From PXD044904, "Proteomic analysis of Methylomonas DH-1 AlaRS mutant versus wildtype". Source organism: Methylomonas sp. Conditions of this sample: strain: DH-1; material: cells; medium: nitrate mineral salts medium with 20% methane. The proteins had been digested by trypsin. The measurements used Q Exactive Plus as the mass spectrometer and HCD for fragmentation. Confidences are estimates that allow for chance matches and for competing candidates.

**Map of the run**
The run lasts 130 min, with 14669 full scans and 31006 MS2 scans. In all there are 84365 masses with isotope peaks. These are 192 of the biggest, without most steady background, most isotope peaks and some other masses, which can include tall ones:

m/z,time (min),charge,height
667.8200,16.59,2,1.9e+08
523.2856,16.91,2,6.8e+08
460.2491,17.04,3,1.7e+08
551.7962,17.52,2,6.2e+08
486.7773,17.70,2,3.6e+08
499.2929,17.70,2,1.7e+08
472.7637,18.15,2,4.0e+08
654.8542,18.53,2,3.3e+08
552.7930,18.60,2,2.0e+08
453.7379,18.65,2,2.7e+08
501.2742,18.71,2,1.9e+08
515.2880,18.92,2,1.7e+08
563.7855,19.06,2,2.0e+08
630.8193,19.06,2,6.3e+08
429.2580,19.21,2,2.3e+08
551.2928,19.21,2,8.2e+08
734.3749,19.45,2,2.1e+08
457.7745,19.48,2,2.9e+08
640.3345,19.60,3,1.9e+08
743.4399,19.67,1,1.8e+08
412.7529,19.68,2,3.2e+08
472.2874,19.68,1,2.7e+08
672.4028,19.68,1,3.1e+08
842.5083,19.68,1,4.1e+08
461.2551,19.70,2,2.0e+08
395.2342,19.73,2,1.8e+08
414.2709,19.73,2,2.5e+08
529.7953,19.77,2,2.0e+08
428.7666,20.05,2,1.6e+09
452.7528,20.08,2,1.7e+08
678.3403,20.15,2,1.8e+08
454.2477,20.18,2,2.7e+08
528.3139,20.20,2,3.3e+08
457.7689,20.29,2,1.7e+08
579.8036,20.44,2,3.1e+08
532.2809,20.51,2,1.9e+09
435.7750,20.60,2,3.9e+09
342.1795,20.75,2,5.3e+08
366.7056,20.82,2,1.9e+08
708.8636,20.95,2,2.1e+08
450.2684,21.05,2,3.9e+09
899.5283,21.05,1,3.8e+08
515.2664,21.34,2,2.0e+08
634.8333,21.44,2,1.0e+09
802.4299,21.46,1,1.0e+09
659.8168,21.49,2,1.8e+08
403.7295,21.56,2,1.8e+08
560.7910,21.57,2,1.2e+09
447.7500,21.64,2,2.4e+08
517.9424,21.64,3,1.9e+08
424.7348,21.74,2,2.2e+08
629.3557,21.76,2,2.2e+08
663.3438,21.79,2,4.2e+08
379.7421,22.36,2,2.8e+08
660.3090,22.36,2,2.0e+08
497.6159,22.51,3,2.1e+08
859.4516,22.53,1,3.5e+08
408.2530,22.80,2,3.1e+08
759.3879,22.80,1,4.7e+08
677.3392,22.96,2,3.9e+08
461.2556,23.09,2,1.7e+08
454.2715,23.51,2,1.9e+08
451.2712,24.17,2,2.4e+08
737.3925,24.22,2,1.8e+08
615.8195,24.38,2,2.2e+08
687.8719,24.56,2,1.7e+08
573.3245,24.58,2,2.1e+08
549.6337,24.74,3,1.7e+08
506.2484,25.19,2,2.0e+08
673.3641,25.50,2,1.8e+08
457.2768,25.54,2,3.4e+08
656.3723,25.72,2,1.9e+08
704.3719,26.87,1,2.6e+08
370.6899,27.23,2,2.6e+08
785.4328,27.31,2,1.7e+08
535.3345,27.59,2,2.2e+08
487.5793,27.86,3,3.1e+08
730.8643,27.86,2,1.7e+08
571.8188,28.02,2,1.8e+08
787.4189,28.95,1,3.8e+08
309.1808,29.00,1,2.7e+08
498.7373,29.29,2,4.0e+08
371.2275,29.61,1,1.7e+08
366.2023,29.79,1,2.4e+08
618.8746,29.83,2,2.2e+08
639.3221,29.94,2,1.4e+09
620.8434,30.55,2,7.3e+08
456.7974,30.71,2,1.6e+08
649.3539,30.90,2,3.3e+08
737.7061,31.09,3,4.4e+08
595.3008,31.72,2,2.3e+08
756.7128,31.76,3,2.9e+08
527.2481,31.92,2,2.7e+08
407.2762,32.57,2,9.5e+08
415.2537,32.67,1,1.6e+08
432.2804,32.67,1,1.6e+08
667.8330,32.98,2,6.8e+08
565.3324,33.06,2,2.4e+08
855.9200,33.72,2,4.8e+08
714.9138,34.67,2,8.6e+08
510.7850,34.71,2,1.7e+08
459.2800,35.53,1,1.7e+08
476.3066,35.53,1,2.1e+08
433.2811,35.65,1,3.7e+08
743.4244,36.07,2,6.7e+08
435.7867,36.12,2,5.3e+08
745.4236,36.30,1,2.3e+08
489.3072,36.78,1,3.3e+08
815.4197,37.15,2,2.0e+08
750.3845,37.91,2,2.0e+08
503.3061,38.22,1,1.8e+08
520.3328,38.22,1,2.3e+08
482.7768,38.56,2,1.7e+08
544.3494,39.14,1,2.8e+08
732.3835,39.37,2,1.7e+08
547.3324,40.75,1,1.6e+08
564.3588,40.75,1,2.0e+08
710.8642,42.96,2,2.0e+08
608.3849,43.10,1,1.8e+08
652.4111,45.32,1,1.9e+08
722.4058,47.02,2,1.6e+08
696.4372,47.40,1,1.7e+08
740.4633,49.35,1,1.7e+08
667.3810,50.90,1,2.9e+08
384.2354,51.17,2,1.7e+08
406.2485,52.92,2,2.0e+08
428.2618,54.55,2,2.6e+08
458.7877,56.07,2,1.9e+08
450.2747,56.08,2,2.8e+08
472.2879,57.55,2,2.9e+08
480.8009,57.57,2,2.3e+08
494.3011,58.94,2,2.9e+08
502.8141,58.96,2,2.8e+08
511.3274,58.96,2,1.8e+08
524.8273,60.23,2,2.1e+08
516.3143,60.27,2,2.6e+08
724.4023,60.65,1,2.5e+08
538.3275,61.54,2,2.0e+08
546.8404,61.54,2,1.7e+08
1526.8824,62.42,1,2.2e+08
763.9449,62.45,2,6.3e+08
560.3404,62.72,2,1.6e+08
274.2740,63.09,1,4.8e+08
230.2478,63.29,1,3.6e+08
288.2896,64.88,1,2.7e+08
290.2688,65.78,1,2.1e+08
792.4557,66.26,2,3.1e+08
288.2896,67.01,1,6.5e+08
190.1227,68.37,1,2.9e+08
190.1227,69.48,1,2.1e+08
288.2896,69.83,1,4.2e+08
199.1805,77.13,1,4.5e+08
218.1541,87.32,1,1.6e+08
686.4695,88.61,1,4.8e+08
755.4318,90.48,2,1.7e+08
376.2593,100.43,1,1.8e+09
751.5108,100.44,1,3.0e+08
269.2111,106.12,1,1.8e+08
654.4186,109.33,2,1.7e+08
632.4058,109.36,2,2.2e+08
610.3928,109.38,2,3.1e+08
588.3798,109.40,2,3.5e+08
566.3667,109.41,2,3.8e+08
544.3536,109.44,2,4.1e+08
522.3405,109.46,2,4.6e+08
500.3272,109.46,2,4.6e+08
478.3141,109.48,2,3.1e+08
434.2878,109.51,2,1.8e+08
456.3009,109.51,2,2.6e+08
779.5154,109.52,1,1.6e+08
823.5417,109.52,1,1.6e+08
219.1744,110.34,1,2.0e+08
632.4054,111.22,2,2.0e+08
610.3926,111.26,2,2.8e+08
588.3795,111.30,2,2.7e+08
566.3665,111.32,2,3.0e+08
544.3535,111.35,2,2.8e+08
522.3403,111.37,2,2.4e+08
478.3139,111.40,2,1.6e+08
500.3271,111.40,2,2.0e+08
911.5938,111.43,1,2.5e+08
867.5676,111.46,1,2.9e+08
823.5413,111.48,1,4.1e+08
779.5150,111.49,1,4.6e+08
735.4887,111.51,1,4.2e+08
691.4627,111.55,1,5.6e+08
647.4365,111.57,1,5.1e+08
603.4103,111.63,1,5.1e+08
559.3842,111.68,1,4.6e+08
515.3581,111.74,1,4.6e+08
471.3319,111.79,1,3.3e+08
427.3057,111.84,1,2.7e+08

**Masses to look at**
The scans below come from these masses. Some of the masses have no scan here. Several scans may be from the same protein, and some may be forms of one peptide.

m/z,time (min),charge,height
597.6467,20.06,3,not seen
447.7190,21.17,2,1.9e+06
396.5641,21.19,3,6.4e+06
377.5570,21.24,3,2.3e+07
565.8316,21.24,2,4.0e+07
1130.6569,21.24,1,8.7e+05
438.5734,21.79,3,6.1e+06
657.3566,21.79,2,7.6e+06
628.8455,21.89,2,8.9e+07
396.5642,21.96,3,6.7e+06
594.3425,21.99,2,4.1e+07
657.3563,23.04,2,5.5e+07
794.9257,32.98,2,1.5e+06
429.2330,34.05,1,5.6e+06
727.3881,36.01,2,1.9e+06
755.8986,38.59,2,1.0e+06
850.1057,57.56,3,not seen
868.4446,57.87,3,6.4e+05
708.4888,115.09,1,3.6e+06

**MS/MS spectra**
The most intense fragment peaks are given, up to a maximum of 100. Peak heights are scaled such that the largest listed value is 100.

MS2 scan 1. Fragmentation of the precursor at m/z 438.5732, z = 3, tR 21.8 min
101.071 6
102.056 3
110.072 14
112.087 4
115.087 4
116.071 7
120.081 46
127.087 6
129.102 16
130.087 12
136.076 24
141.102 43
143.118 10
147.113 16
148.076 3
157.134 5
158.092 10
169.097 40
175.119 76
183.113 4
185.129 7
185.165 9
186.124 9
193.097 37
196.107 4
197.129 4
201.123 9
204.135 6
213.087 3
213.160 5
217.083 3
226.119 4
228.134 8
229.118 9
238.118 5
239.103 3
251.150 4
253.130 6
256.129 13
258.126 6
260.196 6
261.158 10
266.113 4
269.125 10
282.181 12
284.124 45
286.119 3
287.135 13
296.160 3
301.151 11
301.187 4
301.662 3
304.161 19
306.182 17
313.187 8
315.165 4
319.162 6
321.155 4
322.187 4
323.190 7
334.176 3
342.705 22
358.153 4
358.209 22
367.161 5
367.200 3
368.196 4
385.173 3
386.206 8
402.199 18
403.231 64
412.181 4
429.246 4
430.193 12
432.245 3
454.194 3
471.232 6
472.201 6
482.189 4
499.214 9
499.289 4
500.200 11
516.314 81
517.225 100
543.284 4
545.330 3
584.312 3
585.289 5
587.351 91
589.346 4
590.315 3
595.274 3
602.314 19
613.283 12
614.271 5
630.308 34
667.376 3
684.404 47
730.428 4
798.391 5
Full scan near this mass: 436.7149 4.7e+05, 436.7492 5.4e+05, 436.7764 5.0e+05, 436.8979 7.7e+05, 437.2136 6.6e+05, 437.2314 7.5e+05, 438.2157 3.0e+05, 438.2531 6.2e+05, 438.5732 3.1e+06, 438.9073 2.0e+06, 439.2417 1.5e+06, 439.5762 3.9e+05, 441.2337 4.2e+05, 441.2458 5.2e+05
Likeliest peptide: [+57.0215]-DKTDIPAIVER, 50%; alternatively [+57.0215]-DKTDIPALVER, 20%; alternatively another sequence or form, 30%
Source protein: Large ribosomal subunit protein uL2 (rplB, A0A291INL5, Methylomonas koyamae), if the peptide is right
Assigned peaks (first sequence):
mz,ion
102.056,imm E
112.087,imm R-NH3
141.102,internal PA-CO
157.134,internal AI-CO
158.092,y1-NH3
169.097,internal PA
175.119,y1
185.129,internal AI
185.165,internal IV-CO
201.123,internal DI-CO
213.160,internal IV
217.083,internal TD
229.118,internal DI
282.181,internal IPA
284.124,b2-NH3
287.135,y2-NH3
301.151,b2
304.161,y2
342.705,y6(2+)
385.173,b3-NH3
386.206,y3-NH3
402.199,b3
403.231,y3
499.214,b4-H2O
499.289,y4-NH3
500.200,b4-NH3
516.314,y4
517.225,b4
587.351,y5
602.314,a5
613.283,b5-NH3
630.308,b5
667.376,y6-NH3
684.404,y6
798.391,b7

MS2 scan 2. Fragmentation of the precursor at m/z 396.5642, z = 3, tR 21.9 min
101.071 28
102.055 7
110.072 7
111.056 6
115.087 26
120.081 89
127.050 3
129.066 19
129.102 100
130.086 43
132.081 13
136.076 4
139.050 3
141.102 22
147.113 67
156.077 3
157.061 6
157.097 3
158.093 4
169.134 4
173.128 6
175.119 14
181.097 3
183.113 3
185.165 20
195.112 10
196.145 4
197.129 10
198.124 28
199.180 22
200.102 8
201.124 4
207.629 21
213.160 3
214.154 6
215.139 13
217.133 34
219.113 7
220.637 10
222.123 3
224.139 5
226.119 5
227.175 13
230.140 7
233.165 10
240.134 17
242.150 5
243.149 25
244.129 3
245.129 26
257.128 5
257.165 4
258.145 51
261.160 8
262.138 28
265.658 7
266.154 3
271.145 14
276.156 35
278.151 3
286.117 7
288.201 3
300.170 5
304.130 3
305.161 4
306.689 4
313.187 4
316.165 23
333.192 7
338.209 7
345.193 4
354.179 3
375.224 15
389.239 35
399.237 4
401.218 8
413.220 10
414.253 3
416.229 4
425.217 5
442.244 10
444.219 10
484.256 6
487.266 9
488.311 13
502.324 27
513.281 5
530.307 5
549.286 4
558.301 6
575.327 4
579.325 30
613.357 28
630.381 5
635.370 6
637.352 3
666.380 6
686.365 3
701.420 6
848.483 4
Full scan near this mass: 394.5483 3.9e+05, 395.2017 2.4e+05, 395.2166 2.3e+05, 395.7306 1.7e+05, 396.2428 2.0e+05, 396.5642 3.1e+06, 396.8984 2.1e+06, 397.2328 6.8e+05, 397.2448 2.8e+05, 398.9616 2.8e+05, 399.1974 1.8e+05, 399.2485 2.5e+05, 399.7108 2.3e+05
Likeliest peptide: [+57.0215]-GKPFAQLLEK, 70%; alternatively another sequence or form, 30%
Source protein: Large ribosomal subunit protein uL2 (rplB, A0A291INL5, Methylomonas koyamae), if the peptide is right
Assigned peaks:
mz,ion
101.071,imm Q
102.055,imm E
120.081,imm F
129.102,y1-H2O
130.086,y1-NH3
147.113,y1
226.119,b2-NH3
258.145,y2-H2O
271.145,b5-NH3(2+)
276.156,y2
306.689,y5-H2O(2+)
313.187,internal AQL
316.165,internal PFA
389.239,y3
487.266,b4
502.324,y4
530.307,a5
558.301,b5
613.357,y5-NH3
630.381,y5
686.365,b6
701.420,y6
848.483,y7

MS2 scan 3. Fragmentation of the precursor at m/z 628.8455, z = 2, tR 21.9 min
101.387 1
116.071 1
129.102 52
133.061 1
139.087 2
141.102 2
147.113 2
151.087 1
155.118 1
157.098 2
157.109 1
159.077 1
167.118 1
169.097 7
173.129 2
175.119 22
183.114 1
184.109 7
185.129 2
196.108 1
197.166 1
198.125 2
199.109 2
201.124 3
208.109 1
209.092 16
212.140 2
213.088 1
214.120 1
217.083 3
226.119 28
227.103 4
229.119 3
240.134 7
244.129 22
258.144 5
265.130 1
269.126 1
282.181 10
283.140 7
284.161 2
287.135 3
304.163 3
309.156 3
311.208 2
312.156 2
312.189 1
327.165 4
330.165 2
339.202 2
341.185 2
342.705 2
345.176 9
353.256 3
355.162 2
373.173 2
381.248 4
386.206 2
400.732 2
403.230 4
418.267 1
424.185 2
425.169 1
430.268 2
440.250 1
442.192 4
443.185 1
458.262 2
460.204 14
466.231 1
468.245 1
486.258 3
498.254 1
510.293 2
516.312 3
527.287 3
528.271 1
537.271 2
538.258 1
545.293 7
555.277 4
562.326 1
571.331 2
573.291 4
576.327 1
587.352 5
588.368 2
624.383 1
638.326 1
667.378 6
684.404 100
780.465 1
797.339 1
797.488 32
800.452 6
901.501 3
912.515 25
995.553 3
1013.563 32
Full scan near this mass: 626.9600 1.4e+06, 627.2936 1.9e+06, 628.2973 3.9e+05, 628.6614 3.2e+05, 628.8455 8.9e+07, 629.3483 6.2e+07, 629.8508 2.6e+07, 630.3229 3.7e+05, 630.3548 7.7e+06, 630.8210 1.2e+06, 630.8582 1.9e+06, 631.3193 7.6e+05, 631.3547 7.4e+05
Likeliest peptide: DKTDIPAIVER, 65%; alternatively DKTDIPALVER, 35%
Source protein: Large ribosomal subunit protein uL2 (rplB, A0A291INL5, Methylomonas koyamae)
Assigned peaks (first sequence):
mz,ion
141.102,internal PA-CO
157.109,y1-H2O
169.097,internal PA
175.119,y1
185.129,internal AI
201.124,internal DI-CO
217.083,internal TD
226.119,b2-H2O
227.103,b2-NH3
229.119,internal DI
244.129,b2
282.181,internal IPA
287.135,y2-NH3
304.163,y2
312.156,internal TDI-H2O
327.165,b3-H2O
330.165,internal TDI
342.705,y6(2+)
345.176,b3
381.248,internal PAIV
386.206,y3-NH3
403.230,y3
442.192,b4-H2O
460.204,b4
510.293,internal PAIVE
516.312,y4
545.293,a5
555.277,b5-H2O
562.326,y10-H2O(2+)
571.331,y10(2+)
573.291,b5
587.352,y5
667.378,y6-NH3
684.404,y6
780.465,y7-NH3
797.488,y7
912.515,y8
995.553,y9-H2O
1013.563,y9
Probably co-isolated: VGTVTPDVATAVK, charge 2, m/z 629.36; its peaks: y1 147.113, b2 157.098, b3 258.144, y4 418.267, b5 458.262, y6 588.368, y8 800.452, y9 901.501

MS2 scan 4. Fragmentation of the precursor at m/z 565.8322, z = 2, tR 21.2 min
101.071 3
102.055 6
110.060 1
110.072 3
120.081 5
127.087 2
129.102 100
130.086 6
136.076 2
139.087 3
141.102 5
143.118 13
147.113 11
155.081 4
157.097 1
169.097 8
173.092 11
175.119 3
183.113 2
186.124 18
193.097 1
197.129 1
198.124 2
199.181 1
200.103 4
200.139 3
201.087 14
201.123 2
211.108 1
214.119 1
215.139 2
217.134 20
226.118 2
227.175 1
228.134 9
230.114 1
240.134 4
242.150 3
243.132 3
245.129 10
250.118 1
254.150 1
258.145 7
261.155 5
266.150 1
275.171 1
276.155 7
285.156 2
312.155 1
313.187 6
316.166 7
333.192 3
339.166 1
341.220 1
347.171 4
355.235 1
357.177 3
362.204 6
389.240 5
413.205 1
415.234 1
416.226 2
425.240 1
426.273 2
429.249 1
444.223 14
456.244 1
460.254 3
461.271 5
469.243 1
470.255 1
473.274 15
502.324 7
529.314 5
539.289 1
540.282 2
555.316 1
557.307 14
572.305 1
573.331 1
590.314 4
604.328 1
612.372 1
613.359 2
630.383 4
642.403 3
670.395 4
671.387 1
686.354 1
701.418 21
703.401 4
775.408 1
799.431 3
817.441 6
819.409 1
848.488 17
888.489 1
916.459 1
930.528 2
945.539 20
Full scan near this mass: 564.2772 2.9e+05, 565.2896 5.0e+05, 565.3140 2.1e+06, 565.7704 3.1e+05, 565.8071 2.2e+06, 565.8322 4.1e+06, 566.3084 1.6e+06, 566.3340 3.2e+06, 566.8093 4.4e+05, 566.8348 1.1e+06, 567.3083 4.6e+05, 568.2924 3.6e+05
Likeliest peptide: GKPFAQLLEK, 99%
Source protein: Large ribosomal subunit protein uL2 (rplB, A0A291INL5, Methylomonas koyamae)
Assigned peaks:
mz,ion
101.071,imm Q
102.055,imm E
120.081,imm F
129.102,y1-H2O
130.086,y1-NH3
147.113,y1
169.097,b2-NH3
186.124,b2
258.145,y2-H2O
266.150,b3-NH3
276.155,y2
313.187,internal AQL
316.166,internal PFA
347.171,internal FAQ
355.235,internal QLL
389.240,y3
426.273,internal AQLL
444.223,internal PFAQ
460.254,internal FAQL
473.274,y8(2+)
502.324,y4
557.307,internal PFAQL
612.372,y5-H2O
613.359,y5-NH3
630.383,y5
670.395,internal PFAQLL
701.418,y6
848.488,y7
945.539,y8

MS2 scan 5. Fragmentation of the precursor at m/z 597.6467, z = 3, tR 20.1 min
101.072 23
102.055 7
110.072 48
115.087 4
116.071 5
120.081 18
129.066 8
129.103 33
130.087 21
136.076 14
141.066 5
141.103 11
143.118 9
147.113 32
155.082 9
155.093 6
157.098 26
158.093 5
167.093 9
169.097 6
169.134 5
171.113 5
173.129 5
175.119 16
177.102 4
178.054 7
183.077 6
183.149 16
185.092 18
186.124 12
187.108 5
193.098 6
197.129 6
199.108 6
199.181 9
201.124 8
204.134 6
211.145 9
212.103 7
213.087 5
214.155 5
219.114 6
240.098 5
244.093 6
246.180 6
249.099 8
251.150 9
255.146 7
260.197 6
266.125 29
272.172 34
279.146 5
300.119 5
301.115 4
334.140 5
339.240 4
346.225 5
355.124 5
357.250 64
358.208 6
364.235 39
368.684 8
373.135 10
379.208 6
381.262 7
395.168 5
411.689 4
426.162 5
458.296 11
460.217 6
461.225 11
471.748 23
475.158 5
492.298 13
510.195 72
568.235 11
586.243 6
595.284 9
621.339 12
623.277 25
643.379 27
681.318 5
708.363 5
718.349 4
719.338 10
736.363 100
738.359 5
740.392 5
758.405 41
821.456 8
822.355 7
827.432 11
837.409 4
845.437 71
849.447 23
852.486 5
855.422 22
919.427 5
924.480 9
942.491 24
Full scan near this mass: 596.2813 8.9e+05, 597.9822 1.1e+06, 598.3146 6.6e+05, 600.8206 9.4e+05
Likeliest peptide: IIHQEDIPSN[+0.9840]GQTPLK, 99%
Source protein: Uncharacterized protein (A1356_21575, A0AA91DI26, Methylomonas koyamae)
Assigned peaks:
mz,ion
101.072,imm Q
102.055,imm E
110.072,imm H
129.103,y1-H2O
130.087,y1-NH3
147.113,y1
157.098,internal PS-CO
171.113,internal TP-CO
183.149,internal IP-CO
185.092,internal PS
199.108,internal TP
199.181,a2
211.145,internal IP
251.150,internal IH
260.197,y2
266.125,internal HQ
300.119,internal PSN[+0.9840]
301.115,internal N[+0.9840]GQ
339.240,y3-H2O
346.225,b3-H2O
355.124,internal QED-H2O
357.250,y3
364.235,b3
368.684,b6(2+)
373.135,internal QED
379.208,internal IHQ
395.168,internal HQE
458.296,y4
471.748,y9(2+)
492.298,b4
510.195,internal HQED
586.243,internal PSN[+0.9840]GQT
621.339,b5
643.379,y6
718.349,b6-H2O
719.338,b6-NH3
736.363,b6
740.392,y7-H2O
758.405,y7
821.456,a7
827.432,y8-H2O
845.437,y8
849.447,b7
924.480,y9-H2O
942.491,y9

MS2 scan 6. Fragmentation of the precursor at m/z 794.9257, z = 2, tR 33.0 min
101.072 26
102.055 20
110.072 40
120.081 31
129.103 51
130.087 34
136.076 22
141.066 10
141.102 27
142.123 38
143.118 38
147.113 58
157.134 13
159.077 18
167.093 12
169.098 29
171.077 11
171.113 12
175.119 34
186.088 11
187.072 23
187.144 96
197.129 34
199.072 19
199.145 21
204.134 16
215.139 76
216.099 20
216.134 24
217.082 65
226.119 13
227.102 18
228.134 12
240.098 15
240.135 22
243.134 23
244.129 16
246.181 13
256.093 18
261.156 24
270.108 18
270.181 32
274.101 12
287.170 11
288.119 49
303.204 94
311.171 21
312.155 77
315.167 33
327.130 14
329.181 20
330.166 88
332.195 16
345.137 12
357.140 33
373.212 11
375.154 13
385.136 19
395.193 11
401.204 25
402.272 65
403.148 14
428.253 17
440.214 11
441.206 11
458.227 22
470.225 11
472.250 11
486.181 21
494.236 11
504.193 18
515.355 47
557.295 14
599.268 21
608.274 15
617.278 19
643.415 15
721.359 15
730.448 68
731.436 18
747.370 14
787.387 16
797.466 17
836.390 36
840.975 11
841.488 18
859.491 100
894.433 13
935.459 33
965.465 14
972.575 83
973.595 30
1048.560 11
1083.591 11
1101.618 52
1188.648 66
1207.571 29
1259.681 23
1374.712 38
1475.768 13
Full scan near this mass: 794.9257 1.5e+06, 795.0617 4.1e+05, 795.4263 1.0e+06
Likeliest peptide: ITDASEIESQLVGVK, 99%
Source protein: Uncharacterized protein (A1356_21575, A0AA91DI26, Methylomonas koyamae)
Assigned peaks:
mz,ion
101.072,imm Q
102.055,imm E
129.103,y1-H2O
130.087,y1-NH3
141.066,internal AS-H2O
147.113,y1
159.077,internal AS
187.072,internal DA
187.144,a2
197.129,b2-H2O
199.072,internal TD-H2O
215.139,b2
216.099,internal SQ
217.082,internal TD
243.134,internal EI
246.181,y2
270.108,internal TDA-H2O
270.181,internal LVG
288.119,internal TDA
303.204,y3
311.171,internal SQL-H2O
312.155,b3-H2O
329.181,internal SQL
330.166,b3
373.212,a4
375.154,internal TDAS
401.204,b4
402.272,y4
403.148,internal DASE
428.253,internal SQLV
458.227,internal IESQ
470.225,b5-H2O
515.355,y5
599.268,b6-H2O
617.278,b6
643.415,y6
730.448,y7
859.491,y8
972.575,y9
1101.618,y10
1188.648,y11
1259.681,y12
1374.712,y13
1475.768,y14

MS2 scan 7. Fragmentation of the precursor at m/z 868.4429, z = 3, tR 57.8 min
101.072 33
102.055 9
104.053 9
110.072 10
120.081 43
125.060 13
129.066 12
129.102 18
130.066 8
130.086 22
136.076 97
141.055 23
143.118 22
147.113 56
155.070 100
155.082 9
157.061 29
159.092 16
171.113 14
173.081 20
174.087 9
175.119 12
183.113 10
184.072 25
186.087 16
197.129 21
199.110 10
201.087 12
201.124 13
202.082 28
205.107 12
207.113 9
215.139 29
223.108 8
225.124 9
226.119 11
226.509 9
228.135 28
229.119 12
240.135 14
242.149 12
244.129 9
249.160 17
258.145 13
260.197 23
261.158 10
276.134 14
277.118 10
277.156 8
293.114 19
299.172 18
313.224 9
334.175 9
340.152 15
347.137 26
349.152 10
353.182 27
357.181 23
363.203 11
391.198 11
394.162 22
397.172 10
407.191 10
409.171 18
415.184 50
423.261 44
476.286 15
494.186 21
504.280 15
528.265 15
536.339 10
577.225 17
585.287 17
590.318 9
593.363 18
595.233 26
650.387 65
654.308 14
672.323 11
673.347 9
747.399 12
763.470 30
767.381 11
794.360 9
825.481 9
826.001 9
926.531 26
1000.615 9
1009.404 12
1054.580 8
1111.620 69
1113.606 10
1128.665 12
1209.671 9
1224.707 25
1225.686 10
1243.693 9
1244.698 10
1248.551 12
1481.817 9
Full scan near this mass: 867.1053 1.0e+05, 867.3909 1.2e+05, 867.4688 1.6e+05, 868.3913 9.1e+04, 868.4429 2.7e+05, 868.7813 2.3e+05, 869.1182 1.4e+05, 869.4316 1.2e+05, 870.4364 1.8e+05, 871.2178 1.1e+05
Likeliest peptide: [+57.0215]-GSYETPTTDIGSLLGQYLGGIYIK, 70%; alternatively another sequence or form, 30%
Source protein: Uncharacterized protein (A1356_21575, A0AA91DI26, Methylomonas koyamae), if the peptide is right
Assigned peaks:
mz,ion
101.072,imm Q
102.055,imm E
129.102,y1-H2O
130.086,y1-NH3
136.076,imm Y
147.113,y1
174.087,a2
184.072,b2-H2O
202.082,b2
228.135,internal LGG
240.135,internal IGS-H2O
258.145,internal IGS
260.197,y2
299.172,internal LGQ
334.175,internal YLG
347.137,b3-H2O
349.152,internal GQY
391.198,internal YLGG
394.162,internal YET
415.184,internal PTTD
423.261,y3
494.186,b4
528.265,internal PTTDI
536.339,y4
577.225,b5-H2O
585.287,internal PTTDIG
593.363,y5
595.233,b5
650.387,y6
763.470,y7
926.531,y8
1009.404,b9
1054.580,y9
1111.620,y10
1224.707,y11
1248.551,b12-H2O
1481.817,y14

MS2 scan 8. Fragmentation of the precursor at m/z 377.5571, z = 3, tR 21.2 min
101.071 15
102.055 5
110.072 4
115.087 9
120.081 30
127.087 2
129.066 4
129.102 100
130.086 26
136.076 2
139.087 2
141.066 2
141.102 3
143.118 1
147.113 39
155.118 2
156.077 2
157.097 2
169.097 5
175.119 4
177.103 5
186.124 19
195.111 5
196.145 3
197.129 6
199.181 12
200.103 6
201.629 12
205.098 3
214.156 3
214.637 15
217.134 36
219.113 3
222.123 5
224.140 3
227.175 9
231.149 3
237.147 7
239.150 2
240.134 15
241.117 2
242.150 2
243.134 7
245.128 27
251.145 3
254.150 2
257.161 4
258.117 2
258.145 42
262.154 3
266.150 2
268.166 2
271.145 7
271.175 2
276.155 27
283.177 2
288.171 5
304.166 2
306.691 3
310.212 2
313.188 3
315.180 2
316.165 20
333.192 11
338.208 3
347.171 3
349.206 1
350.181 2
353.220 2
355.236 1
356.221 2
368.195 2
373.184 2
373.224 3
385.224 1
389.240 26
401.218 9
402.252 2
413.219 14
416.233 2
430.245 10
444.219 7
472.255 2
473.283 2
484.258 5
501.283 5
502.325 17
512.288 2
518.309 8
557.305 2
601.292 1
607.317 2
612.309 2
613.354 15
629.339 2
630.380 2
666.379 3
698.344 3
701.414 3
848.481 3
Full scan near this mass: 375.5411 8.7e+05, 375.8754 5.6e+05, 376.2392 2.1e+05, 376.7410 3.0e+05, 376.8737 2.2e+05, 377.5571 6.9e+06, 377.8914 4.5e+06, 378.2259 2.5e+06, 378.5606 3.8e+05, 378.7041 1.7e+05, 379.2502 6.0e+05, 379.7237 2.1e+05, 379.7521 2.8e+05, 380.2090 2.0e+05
Same neutral mass as scan 4, at another charge and at about the same time. Shared peaks include scan 4's b2, y1, y2, y3, y4, y5, y6 and y7.
Likeliest peptide: GKPFAQLLEK, 99%
Source protein: Large ribosomal subunit protein uL2 (rplB, A0A291INL5, Methylomonas koyamae)
Assigned peaks:
mz,ion
101.071,imm Q
102.055,imm E
120.081,imm F
129.102,y1-H2O
130.086,y1-NH3
147.113,y1
169.097,b2-NH3
186.124,b2
251.145,b5(2+)
258.145,y2-H2O
266.150,b3-NH3
276.155,y2
283.177,b3
306.691,y5-H2O(2+)
313.188,internal AQL
316.165,internal PFA
338.208,internal LLE-H2O
347.171,internal FAQ
355.236,internal QLL
356.221,internal LLE
373.224,internal KPF
389.240,y3
402.252,a4
413.219,b4-NH3
416.233,y7-NH3(2+)
430.245,b4
484.258,b5-NH3
501.283,b5
502.325,y4
557.305,internal PFAQL
612.309,b6-NH3
613.354,y5-NH3
629.339,b6
630.380,y5
701.414,y6
848.481,y7

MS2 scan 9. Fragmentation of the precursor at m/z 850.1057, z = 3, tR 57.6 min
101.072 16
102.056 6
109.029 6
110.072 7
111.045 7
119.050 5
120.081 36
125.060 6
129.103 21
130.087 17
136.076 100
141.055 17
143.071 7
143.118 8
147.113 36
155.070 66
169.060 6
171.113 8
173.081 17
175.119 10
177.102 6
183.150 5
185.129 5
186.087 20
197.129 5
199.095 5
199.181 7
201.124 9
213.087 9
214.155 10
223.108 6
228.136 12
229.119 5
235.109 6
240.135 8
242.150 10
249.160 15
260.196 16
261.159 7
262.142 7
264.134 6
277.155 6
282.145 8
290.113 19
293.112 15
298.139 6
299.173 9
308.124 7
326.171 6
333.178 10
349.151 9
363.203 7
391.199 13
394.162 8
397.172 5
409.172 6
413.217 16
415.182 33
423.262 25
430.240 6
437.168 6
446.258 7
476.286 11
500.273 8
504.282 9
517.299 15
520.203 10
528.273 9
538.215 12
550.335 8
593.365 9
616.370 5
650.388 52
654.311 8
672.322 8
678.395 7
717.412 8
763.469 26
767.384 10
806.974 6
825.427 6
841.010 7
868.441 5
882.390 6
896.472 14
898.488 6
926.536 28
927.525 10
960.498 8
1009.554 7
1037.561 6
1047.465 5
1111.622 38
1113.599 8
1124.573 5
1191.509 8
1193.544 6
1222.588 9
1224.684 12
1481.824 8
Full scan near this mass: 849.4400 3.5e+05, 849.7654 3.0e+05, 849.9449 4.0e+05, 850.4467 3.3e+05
Likeliest peptide: GSYETPTTDIGSLLGQYLGGIYIK picked at isotope +2, 99%
Source protein: Uncharacterized protein (A1356_21575, A0AA91DI26, Methylomonas koyamae)
Assigned peaks:
mz,ion
101.072,imm Q
102.056,imm E
129.103,y1-H2O
130.087,y1-NH3
136.076,imm Y
147.113,y1
228.136,internal LGG
260.196,y2
290.113,b3-H2O
299.173,internal LGQ
308.124,b3
349.151,internal GQY
391.199,internal YLGG
394.162,internal YET
409.172,a4
415.182,internal PTTD
423.262,y3
437.168,b4
520.203,b5-H2O
538.215,b5
593.365,y5
650.388,y6
763.469,y7
926.536,y8
1037.561,y9-NH3
1047.465,b10-H2O
1111.622,y10
1191.509,b12-H2O
1481.824,y14

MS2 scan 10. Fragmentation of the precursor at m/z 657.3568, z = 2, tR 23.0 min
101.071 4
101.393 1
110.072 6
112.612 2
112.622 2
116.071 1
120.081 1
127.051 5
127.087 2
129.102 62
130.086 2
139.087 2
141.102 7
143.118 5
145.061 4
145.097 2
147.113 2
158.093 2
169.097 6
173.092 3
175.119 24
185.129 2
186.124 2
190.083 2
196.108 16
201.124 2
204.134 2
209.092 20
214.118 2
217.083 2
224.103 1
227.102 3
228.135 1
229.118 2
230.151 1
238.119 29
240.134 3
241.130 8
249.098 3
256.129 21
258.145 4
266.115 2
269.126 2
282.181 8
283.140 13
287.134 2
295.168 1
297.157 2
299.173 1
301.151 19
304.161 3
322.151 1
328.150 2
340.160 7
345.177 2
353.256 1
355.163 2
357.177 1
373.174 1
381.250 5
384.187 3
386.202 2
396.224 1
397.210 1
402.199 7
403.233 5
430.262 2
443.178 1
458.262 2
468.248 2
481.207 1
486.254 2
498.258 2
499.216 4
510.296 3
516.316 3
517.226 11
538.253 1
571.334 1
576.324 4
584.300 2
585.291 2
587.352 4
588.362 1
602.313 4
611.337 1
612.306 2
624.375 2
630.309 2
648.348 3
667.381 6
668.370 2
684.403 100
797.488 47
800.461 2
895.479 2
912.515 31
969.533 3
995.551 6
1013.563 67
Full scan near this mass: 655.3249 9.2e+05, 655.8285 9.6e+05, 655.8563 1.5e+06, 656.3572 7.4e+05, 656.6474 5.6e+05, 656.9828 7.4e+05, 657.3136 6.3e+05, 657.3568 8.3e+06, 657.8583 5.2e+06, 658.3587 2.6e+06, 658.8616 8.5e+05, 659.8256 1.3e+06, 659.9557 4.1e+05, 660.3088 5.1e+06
Likeliest peptide: [+57.0215]-DKTDIPAIVER, 60%; alternatively [+57.0215]-DKTDIPALVER, 25%; alternatively another sequence or form, 15%
Source protein: Large ribosomal subunit protein uL2 (rplB, A0A291INL5, Methylomonas koyamae)
Assigned peaks (first sequence):
mz,ion
141.102,internal PA-CO
145.061,a1
158.093,y1-NH3
169.097,internal PA
175.119,y1
185.129,internal AI
201.124,internal DI-CO
217.083,internal TD
229.118,internal DI
230.151,internal KT
282.181,internal IPA
283.140,b2-H2O
287.134,y2-NH3
301.151,b2
304.161,y2
345.177,internal KTD
381.250,internal PAIV
384.187,b3-H2O
386.202,y3-NH3
397.210,internal DIPA
402.199,b3
403.233,y3
458.262,internal KTDI
499.216,b4-H2O
510.296,internal PAIVE
516.316,y4
517.226,b4
571.334,y10(2+)
587.352,y5
602.313,a5
630.309,b5
648.348,precursor-H2O(2+)
667.381,y6-NH3
684.403,y6
797.488,y7
912.515,y8
995.551,y9-H2O
1013.563,y9

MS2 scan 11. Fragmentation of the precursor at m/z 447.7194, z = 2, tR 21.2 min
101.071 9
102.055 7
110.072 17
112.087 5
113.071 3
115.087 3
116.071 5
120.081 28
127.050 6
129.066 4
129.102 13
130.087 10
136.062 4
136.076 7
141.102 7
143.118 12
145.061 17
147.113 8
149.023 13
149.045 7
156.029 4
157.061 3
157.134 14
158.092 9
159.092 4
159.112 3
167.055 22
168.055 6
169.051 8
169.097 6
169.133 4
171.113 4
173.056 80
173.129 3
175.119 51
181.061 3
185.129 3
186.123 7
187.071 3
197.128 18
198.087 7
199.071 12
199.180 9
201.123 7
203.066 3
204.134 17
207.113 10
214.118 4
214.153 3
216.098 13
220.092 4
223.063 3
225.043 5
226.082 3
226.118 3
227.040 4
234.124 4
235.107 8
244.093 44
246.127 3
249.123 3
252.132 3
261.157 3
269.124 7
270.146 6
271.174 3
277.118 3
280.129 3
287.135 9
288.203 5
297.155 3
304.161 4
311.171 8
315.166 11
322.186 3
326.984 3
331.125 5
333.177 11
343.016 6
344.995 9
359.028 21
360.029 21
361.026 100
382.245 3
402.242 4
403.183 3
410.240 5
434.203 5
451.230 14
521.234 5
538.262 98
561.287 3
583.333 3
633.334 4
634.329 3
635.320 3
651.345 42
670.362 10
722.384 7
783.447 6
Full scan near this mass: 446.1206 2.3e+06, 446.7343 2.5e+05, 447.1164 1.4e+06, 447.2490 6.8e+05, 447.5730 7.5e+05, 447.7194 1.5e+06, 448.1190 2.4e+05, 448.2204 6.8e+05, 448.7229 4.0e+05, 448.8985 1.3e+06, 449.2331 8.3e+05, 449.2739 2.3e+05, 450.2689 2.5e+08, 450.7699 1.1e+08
Likeliest peptide: DGAISFER, 99%
Source protein: Uncharacterized protein (A1356_21575, A0AA91DI26, Methylomonas koyamae)
Assigned peaks:
mz,ion
101.071,internal GA-CO
102.055,imm E
112.087,imm R-NH3
120.081,imm F
129.066,internal GA
145.061,a2
157.134,internal AI-CO
158.092,y1-NH3
173.056,b2
173.129,internal IS-CO
175.119,y1
185.129,internal AI
201.123,internal IS
207.113,internal SF-CO
216.098,a3
226.082,b3-H2O
235.107,internal SF
244.093,b3
249.123,internal FE-CO
277.118,internal FE
287.135,y2-NH3
304.161,y2
434.203,y3-NH3
451.230,y3
521.234,y4-NH3
538.262,y4
633.334,y5-H2O
651.345,y5
722.384,y6

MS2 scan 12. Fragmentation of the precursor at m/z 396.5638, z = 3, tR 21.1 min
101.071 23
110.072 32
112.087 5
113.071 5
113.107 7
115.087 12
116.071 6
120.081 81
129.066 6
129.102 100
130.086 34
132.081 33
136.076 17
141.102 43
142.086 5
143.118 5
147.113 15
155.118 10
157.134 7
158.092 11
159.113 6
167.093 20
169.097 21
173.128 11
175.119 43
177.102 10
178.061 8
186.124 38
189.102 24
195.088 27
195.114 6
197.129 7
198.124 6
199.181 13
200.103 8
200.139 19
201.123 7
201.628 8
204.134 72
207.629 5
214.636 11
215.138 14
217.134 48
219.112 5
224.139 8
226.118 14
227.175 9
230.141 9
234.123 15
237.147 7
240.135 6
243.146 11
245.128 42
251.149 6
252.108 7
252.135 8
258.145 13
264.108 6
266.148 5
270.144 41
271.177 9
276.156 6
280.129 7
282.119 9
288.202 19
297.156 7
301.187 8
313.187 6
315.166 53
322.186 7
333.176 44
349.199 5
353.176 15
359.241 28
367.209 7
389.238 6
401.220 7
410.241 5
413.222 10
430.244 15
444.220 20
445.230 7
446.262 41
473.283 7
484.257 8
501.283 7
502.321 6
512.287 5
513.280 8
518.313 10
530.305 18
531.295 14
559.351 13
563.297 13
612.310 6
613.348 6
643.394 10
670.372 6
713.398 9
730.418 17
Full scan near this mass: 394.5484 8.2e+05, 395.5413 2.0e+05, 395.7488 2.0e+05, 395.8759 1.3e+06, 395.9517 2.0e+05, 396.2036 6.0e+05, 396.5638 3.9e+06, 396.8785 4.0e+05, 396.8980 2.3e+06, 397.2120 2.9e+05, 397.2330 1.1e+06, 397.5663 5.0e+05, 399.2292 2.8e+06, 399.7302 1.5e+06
Compared with scan 4, the neutral mass is about 57.02 Da heavier. Recurring here: scan 4's b2 and y1. Shifted by that mass: scan 4's y2 to 333.176, y3 to 446.262, y4 to 559.351.
Likeliest peptide: GKPFAQLLE[+57.0215]K, 75%; alternatively another sequence or form, 25%
Source protein: Large ribosomal subunit protein uL2 (rplB, A0A291INL5, Methylomonas koyamae), if the peptide is right
Assigned peaks:
mz,ion
101.071,imm Q
120.081,imm F
129.102,y1-H2O
130.086,y1-NH3
147.113,y1
167.093,y2(2+)
169.097,b2-NH3
186.124,b2
251.149,b5(2+)
266.148,b3-NH3
313.187,internal AQL
315.166,y2-H2O
333.176,y2
413.222,b4-NH3
430.244,b4
446.262,y3
484.257,b5-NH3
501.283,b5
512.287,b9-H2O(2+)
559.351,y4
612.310,b6-NH3
670.372,y5-NH3

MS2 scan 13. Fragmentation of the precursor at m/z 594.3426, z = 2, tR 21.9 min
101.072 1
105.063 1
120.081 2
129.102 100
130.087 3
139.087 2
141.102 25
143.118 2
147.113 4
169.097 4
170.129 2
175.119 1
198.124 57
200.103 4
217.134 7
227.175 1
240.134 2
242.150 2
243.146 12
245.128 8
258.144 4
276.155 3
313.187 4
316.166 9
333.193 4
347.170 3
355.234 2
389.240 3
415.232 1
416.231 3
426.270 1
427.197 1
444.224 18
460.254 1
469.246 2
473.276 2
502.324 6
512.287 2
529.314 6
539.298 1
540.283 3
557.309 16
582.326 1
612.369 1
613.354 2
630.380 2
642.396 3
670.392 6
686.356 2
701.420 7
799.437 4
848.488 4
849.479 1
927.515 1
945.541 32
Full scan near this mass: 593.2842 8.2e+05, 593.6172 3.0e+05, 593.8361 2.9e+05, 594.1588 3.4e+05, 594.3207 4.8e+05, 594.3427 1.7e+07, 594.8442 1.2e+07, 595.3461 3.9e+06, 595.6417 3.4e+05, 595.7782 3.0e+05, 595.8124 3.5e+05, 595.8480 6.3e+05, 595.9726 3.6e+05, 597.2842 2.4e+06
Relative to scan 4, this peptide measures about 57.02 Da heavier. The peaks in common include scan 4's y2, y3, y4, y5, y6, y7, y8 and y8(2+). Moved by the same mass: that scan's b2 to 243.146.
Likeliest peptide: [+57.0215]-GKPFAQLLEK, 70%; alternatively another sequence or form, 30%
Source protein: Large ribosomal subunit protein uL2 (rplB, A0A291INL5, Methylomonas koyamae), if the peptide is right
Assigned peaks:
mz,ion
101.072,imm Q
120.081,imm F
129.102,y1-H2O
130.087,y1-NH3
147.113,y1
243.146,b2
258.144,y2-H2O
276.155,y2
313.187,internal AQL
316.166,internal PFA
347.170,internal FAQ
355.234,internal QLL
389.240,y3
416.231,y7-NH3(2+)
426.270,internal AQLL
444.224,internal PFAQ
460.254,internal FAQL
473.276,y8(2+)
502.324,y4
512.287,b9-H2O(2+)
557.309,internal PFAQL
612.369,y5-H2O
613.354,y5-NH3
630.380,y5
670.392,internal PFAQLL
686.356,b6
701.420,y6
848.488,y7
945.541,y8

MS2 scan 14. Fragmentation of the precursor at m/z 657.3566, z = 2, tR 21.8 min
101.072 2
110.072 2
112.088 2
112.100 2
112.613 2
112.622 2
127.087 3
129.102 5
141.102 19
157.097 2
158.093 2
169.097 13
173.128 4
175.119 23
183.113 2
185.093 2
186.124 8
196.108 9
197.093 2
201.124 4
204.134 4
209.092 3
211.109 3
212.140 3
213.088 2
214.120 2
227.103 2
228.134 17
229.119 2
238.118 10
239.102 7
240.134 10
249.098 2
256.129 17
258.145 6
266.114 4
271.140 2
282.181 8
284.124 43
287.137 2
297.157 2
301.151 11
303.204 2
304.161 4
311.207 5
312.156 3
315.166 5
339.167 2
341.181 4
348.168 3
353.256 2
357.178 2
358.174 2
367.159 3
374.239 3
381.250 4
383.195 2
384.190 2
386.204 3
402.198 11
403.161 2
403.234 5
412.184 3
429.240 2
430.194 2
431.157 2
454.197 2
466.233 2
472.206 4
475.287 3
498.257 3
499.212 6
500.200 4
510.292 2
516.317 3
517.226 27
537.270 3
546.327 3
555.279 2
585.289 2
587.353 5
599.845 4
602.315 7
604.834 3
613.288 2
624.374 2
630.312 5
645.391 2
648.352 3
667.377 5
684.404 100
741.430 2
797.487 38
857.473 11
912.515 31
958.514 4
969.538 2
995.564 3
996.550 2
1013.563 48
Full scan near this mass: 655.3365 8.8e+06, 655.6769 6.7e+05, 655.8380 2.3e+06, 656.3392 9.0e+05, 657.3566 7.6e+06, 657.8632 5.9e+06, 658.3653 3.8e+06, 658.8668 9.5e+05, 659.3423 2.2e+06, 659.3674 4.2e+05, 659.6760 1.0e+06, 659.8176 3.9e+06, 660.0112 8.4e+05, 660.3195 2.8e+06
Likeliest peptide: [+57.0215]-DKTDIPAIVER, 40%; alternatively DK[+57.0215]TDIPALVER, 15%; alternatively [+57.0215]-DKTDIPALVER, 15%; alternatively another sequence or form, 30%
Source protein: Large ribosomal subunit protein uL2 (rplB, A0A291INL5, Methylomonas koyamae), if the peptide is right
Assigned peaks (first sequence):
mz,ion
112.088,imm R-NH3
141.102,internal PA-CO
158.093,y1-NH3
169.097,internal PA
175.119,y1
201.124,internal DI-CO
229.119,internal DI
282.181,internal IPA
284.124,b2-NH3
287.137,y2-NH3
301.151,b2
304.161,y2
381.250,internal PAIV
384.190,b3-H2O
386.204,y3-NH3
402.198,b3
403.234,y3
499.212,b4-H2O
500.200,b4-NH3
510.292,internal PAIVE
516.317,y4
517.226,b4
587.353,y5
602.315,a5
613.288,b5-NH3
630.312,b5
648.352,precursor-H2O(2+)
667.377,y6-NH3
684.404,y6
797.487,y7
912.515,y8
1013.563,y9

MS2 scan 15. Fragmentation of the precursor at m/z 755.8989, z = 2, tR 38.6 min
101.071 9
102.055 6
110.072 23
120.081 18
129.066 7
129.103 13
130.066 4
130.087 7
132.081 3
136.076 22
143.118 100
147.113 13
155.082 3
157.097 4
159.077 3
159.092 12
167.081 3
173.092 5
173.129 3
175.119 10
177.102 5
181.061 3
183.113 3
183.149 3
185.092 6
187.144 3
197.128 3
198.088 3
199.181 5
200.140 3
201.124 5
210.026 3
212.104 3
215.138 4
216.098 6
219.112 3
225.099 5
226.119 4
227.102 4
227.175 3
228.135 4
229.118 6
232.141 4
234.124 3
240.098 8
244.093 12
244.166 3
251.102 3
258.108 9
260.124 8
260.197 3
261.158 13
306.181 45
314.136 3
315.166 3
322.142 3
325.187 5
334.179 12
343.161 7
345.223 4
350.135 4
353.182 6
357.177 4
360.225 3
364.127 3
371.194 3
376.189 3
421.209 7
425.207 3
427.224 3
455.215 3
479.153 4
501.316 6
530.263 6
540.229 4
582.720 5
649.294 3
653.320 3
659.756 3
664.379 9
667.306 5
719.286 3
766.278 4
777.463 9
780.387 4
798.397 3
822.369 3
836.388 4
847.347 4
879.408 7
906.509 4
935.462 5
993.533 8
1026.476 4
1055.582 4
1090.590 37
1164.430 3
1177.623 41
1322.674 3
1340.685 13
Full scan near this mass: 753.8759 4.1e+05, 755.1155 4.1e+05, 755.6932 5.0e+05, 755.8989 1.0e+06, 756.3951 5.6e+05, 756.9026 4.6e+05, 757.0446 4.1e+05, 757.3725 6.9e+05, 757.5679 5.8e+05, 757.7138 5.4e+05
Likeliest peptide: [+57.0215]-IYSPSELYGVIGR, 85%; alternatively another sequence or form, 15%
Source protein: Uncharacterized protein (A1356_21575, A0AA91DI26, Methylomonas koyamae)
Assigned peaks:
mz,ion
102.055,imm E
129.103,internal GV-CO
136.076,imm Y
143.118,a1
157.097,internal GV
167.081,internal SP-H2O
175.119,y1
185.092,internal SP
232.141,y2
251.102,internal YS
306.181,a2
314.136,internal PSE
334.179,b2
345.223,y3
421.209,b3
501.316,y5
664.379,y6
777.463,y7
906.509,y8
993.533,y9
1090.590,y10
1177.623,y11
1322.674,y12-H2O
1340.685,y12

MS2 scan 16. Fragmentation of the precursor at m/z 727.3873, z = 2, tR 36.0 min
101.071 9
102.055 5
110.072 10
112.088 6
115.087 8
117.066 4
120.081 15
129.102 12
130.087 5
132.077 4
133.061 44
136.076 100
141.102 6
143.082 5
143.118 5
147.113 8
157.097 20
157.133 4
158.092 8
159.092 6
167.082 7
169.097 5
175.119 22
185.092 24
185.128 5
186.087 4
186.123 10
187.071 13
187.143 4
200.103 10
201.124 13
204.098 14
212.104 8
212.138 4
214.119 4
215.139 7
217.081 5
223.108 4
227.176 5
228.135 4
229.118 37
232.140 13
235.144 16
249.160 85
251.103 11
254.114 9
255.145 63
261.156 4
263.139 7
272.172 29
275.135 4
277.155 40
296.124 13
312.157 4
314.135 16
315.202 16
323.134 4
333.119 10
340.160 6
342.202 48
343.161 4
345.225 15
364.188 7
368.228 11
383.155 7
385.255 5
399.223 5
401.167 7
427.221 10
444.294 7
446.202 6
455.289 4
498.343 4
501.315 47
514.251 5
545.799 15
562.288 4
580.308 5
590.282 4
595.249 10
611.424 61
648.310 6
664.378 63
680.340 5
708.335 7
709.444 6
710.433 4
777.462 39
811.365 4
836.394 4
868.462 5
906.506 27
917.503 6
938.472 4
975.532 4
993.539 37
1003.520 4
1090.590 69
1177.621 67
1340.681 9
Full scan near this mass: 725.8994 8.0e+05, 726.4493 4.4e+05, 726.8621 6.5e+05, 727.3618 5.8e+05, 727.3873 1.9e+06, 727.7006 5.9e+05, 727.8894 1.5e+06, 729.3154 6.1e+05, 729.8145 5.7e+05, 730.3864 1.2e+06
Against scan 15, this peptide measures about 57.02 Da lighter. The peaks in common include scan 15's y5, y6, y7, y8, y9, y10, y11 and y12. Shifted by that mass: that scan's b2 to 277.155, b3 to 364.188.
Likeliest peptide: IYSPSELYGVIGR, 99%
Source protein: Uncharacterized protein (A1356_21575, A0AA91DI26, Methylomonas koyamae)
Assigned peaks:
mz,ion
102.055,imm E
112.088,imm R-NH3
129.102,internal GV-CO
136.076,imm Y
157.097,internal GV
158.092,y1-NH3
167.082,internal SP-H2O
175.119,y1
185.092,internal SP
217.081,internal SE
223.108,internal YS-CO
232.140,y2
249.160,a2
251.103,internal YS
277.155,b2
296.124,internal PSE-H2O
314.135,internal PSE
345.225,y3
364.188,b3
401.167,internal SPSE
427.221,internal PSEL
444.294,y4
501.315,y5
545.799,y10(2+)
580.308,y11-H2O(2+)
590.282,internal PSELY
664.378,y6
777.462,y7
906.506,y8
975.532,y9-H2O
993.539,y9
1090.590,y10
1177.621,y11
1340.681,y12

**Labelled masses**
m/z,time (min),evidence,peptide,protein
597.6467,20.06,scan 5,IIHQEDIPSN[+0.9840]GQTPLK,Uncharacterized protein (A0AA91DI26)
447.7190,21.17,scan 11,DGAISFER,Uncharacterized protein (A0AA91DI26)
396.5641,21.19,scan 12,GKPFAQLLE[+57.0215]K (uncertain),"rplB, if the peptide is right"
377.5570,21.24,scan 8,GKPFAQLLEK,rplB
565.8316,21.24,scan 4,GKPFAQLLEK,rplB
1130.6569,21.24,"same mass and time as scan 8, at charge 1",GKPFAQLLEK,rplB
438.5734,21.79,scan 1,[+57.0215]-DKTDIPAIVER (uncertain),"rplB, if the peptide is right"
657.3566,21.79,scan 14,[+57.0215]-DKTDIPAIVER (only a guess),"rplB, if the peptide is right"
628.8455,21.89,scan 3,DKTDIPAIVER (I or L uncertain),rplB
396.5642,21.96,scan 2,[+57.0215]-GKPFAQLLEK (uncertain),"rplB, if the peptide is right"
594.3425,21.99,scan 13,[+57.0215]-GKPFAQLLEK (uncertain),"rplB, if the peptide is right"
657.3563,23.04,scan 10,[+57.0215]-DKTDIPAIVER (I or L uncertain),rplB
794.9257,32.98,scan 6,ITDASEIESQLVGVK,Uncharacterized protein (A0AA91DI26)
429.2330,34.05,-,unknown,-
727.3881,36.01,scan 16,IYSPSELYGVIGR,Uncharacterized protein (A0AA91DI26)
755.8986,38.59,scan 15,[+57.0215]-IYSPSELYGVIGR,Uncharacterized protein (A0AA91DI26)
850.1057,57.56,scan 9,GSYETPTTDIGSLLGQYLGGIYIK picked at isotope +2,Uncharacterized protein (A0AA91DI26)
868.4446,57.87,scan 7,[+57.0215]-GSYETPTTDIGSLLGQYLGGIYIK (uncertain),"Uncharacterized protein (A0AA91DI26), if the peptide is right"
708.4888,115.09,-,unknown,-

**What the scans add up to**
- Scans 3, 4, 8 and 10: 2 peptides of Large ribosomal subunit protein uL2 (rplB, A0A291INL5, Methylomonas koyamae). These scans cover residues 27-36 and 70-80 of its 275 residues. Scans 1, 2, 12, 13 and 14 may belong here too.
- Scans 5, 6, 9, 11, 15 and 16: 5 peptides of Uncharacterized protein (A1356_21575, A0AA91DI26, Methylomonas koyamae). These scans cover residues 11-26, 79-117 and 121-141 of its 330 residues. Scan 7 may belong here too.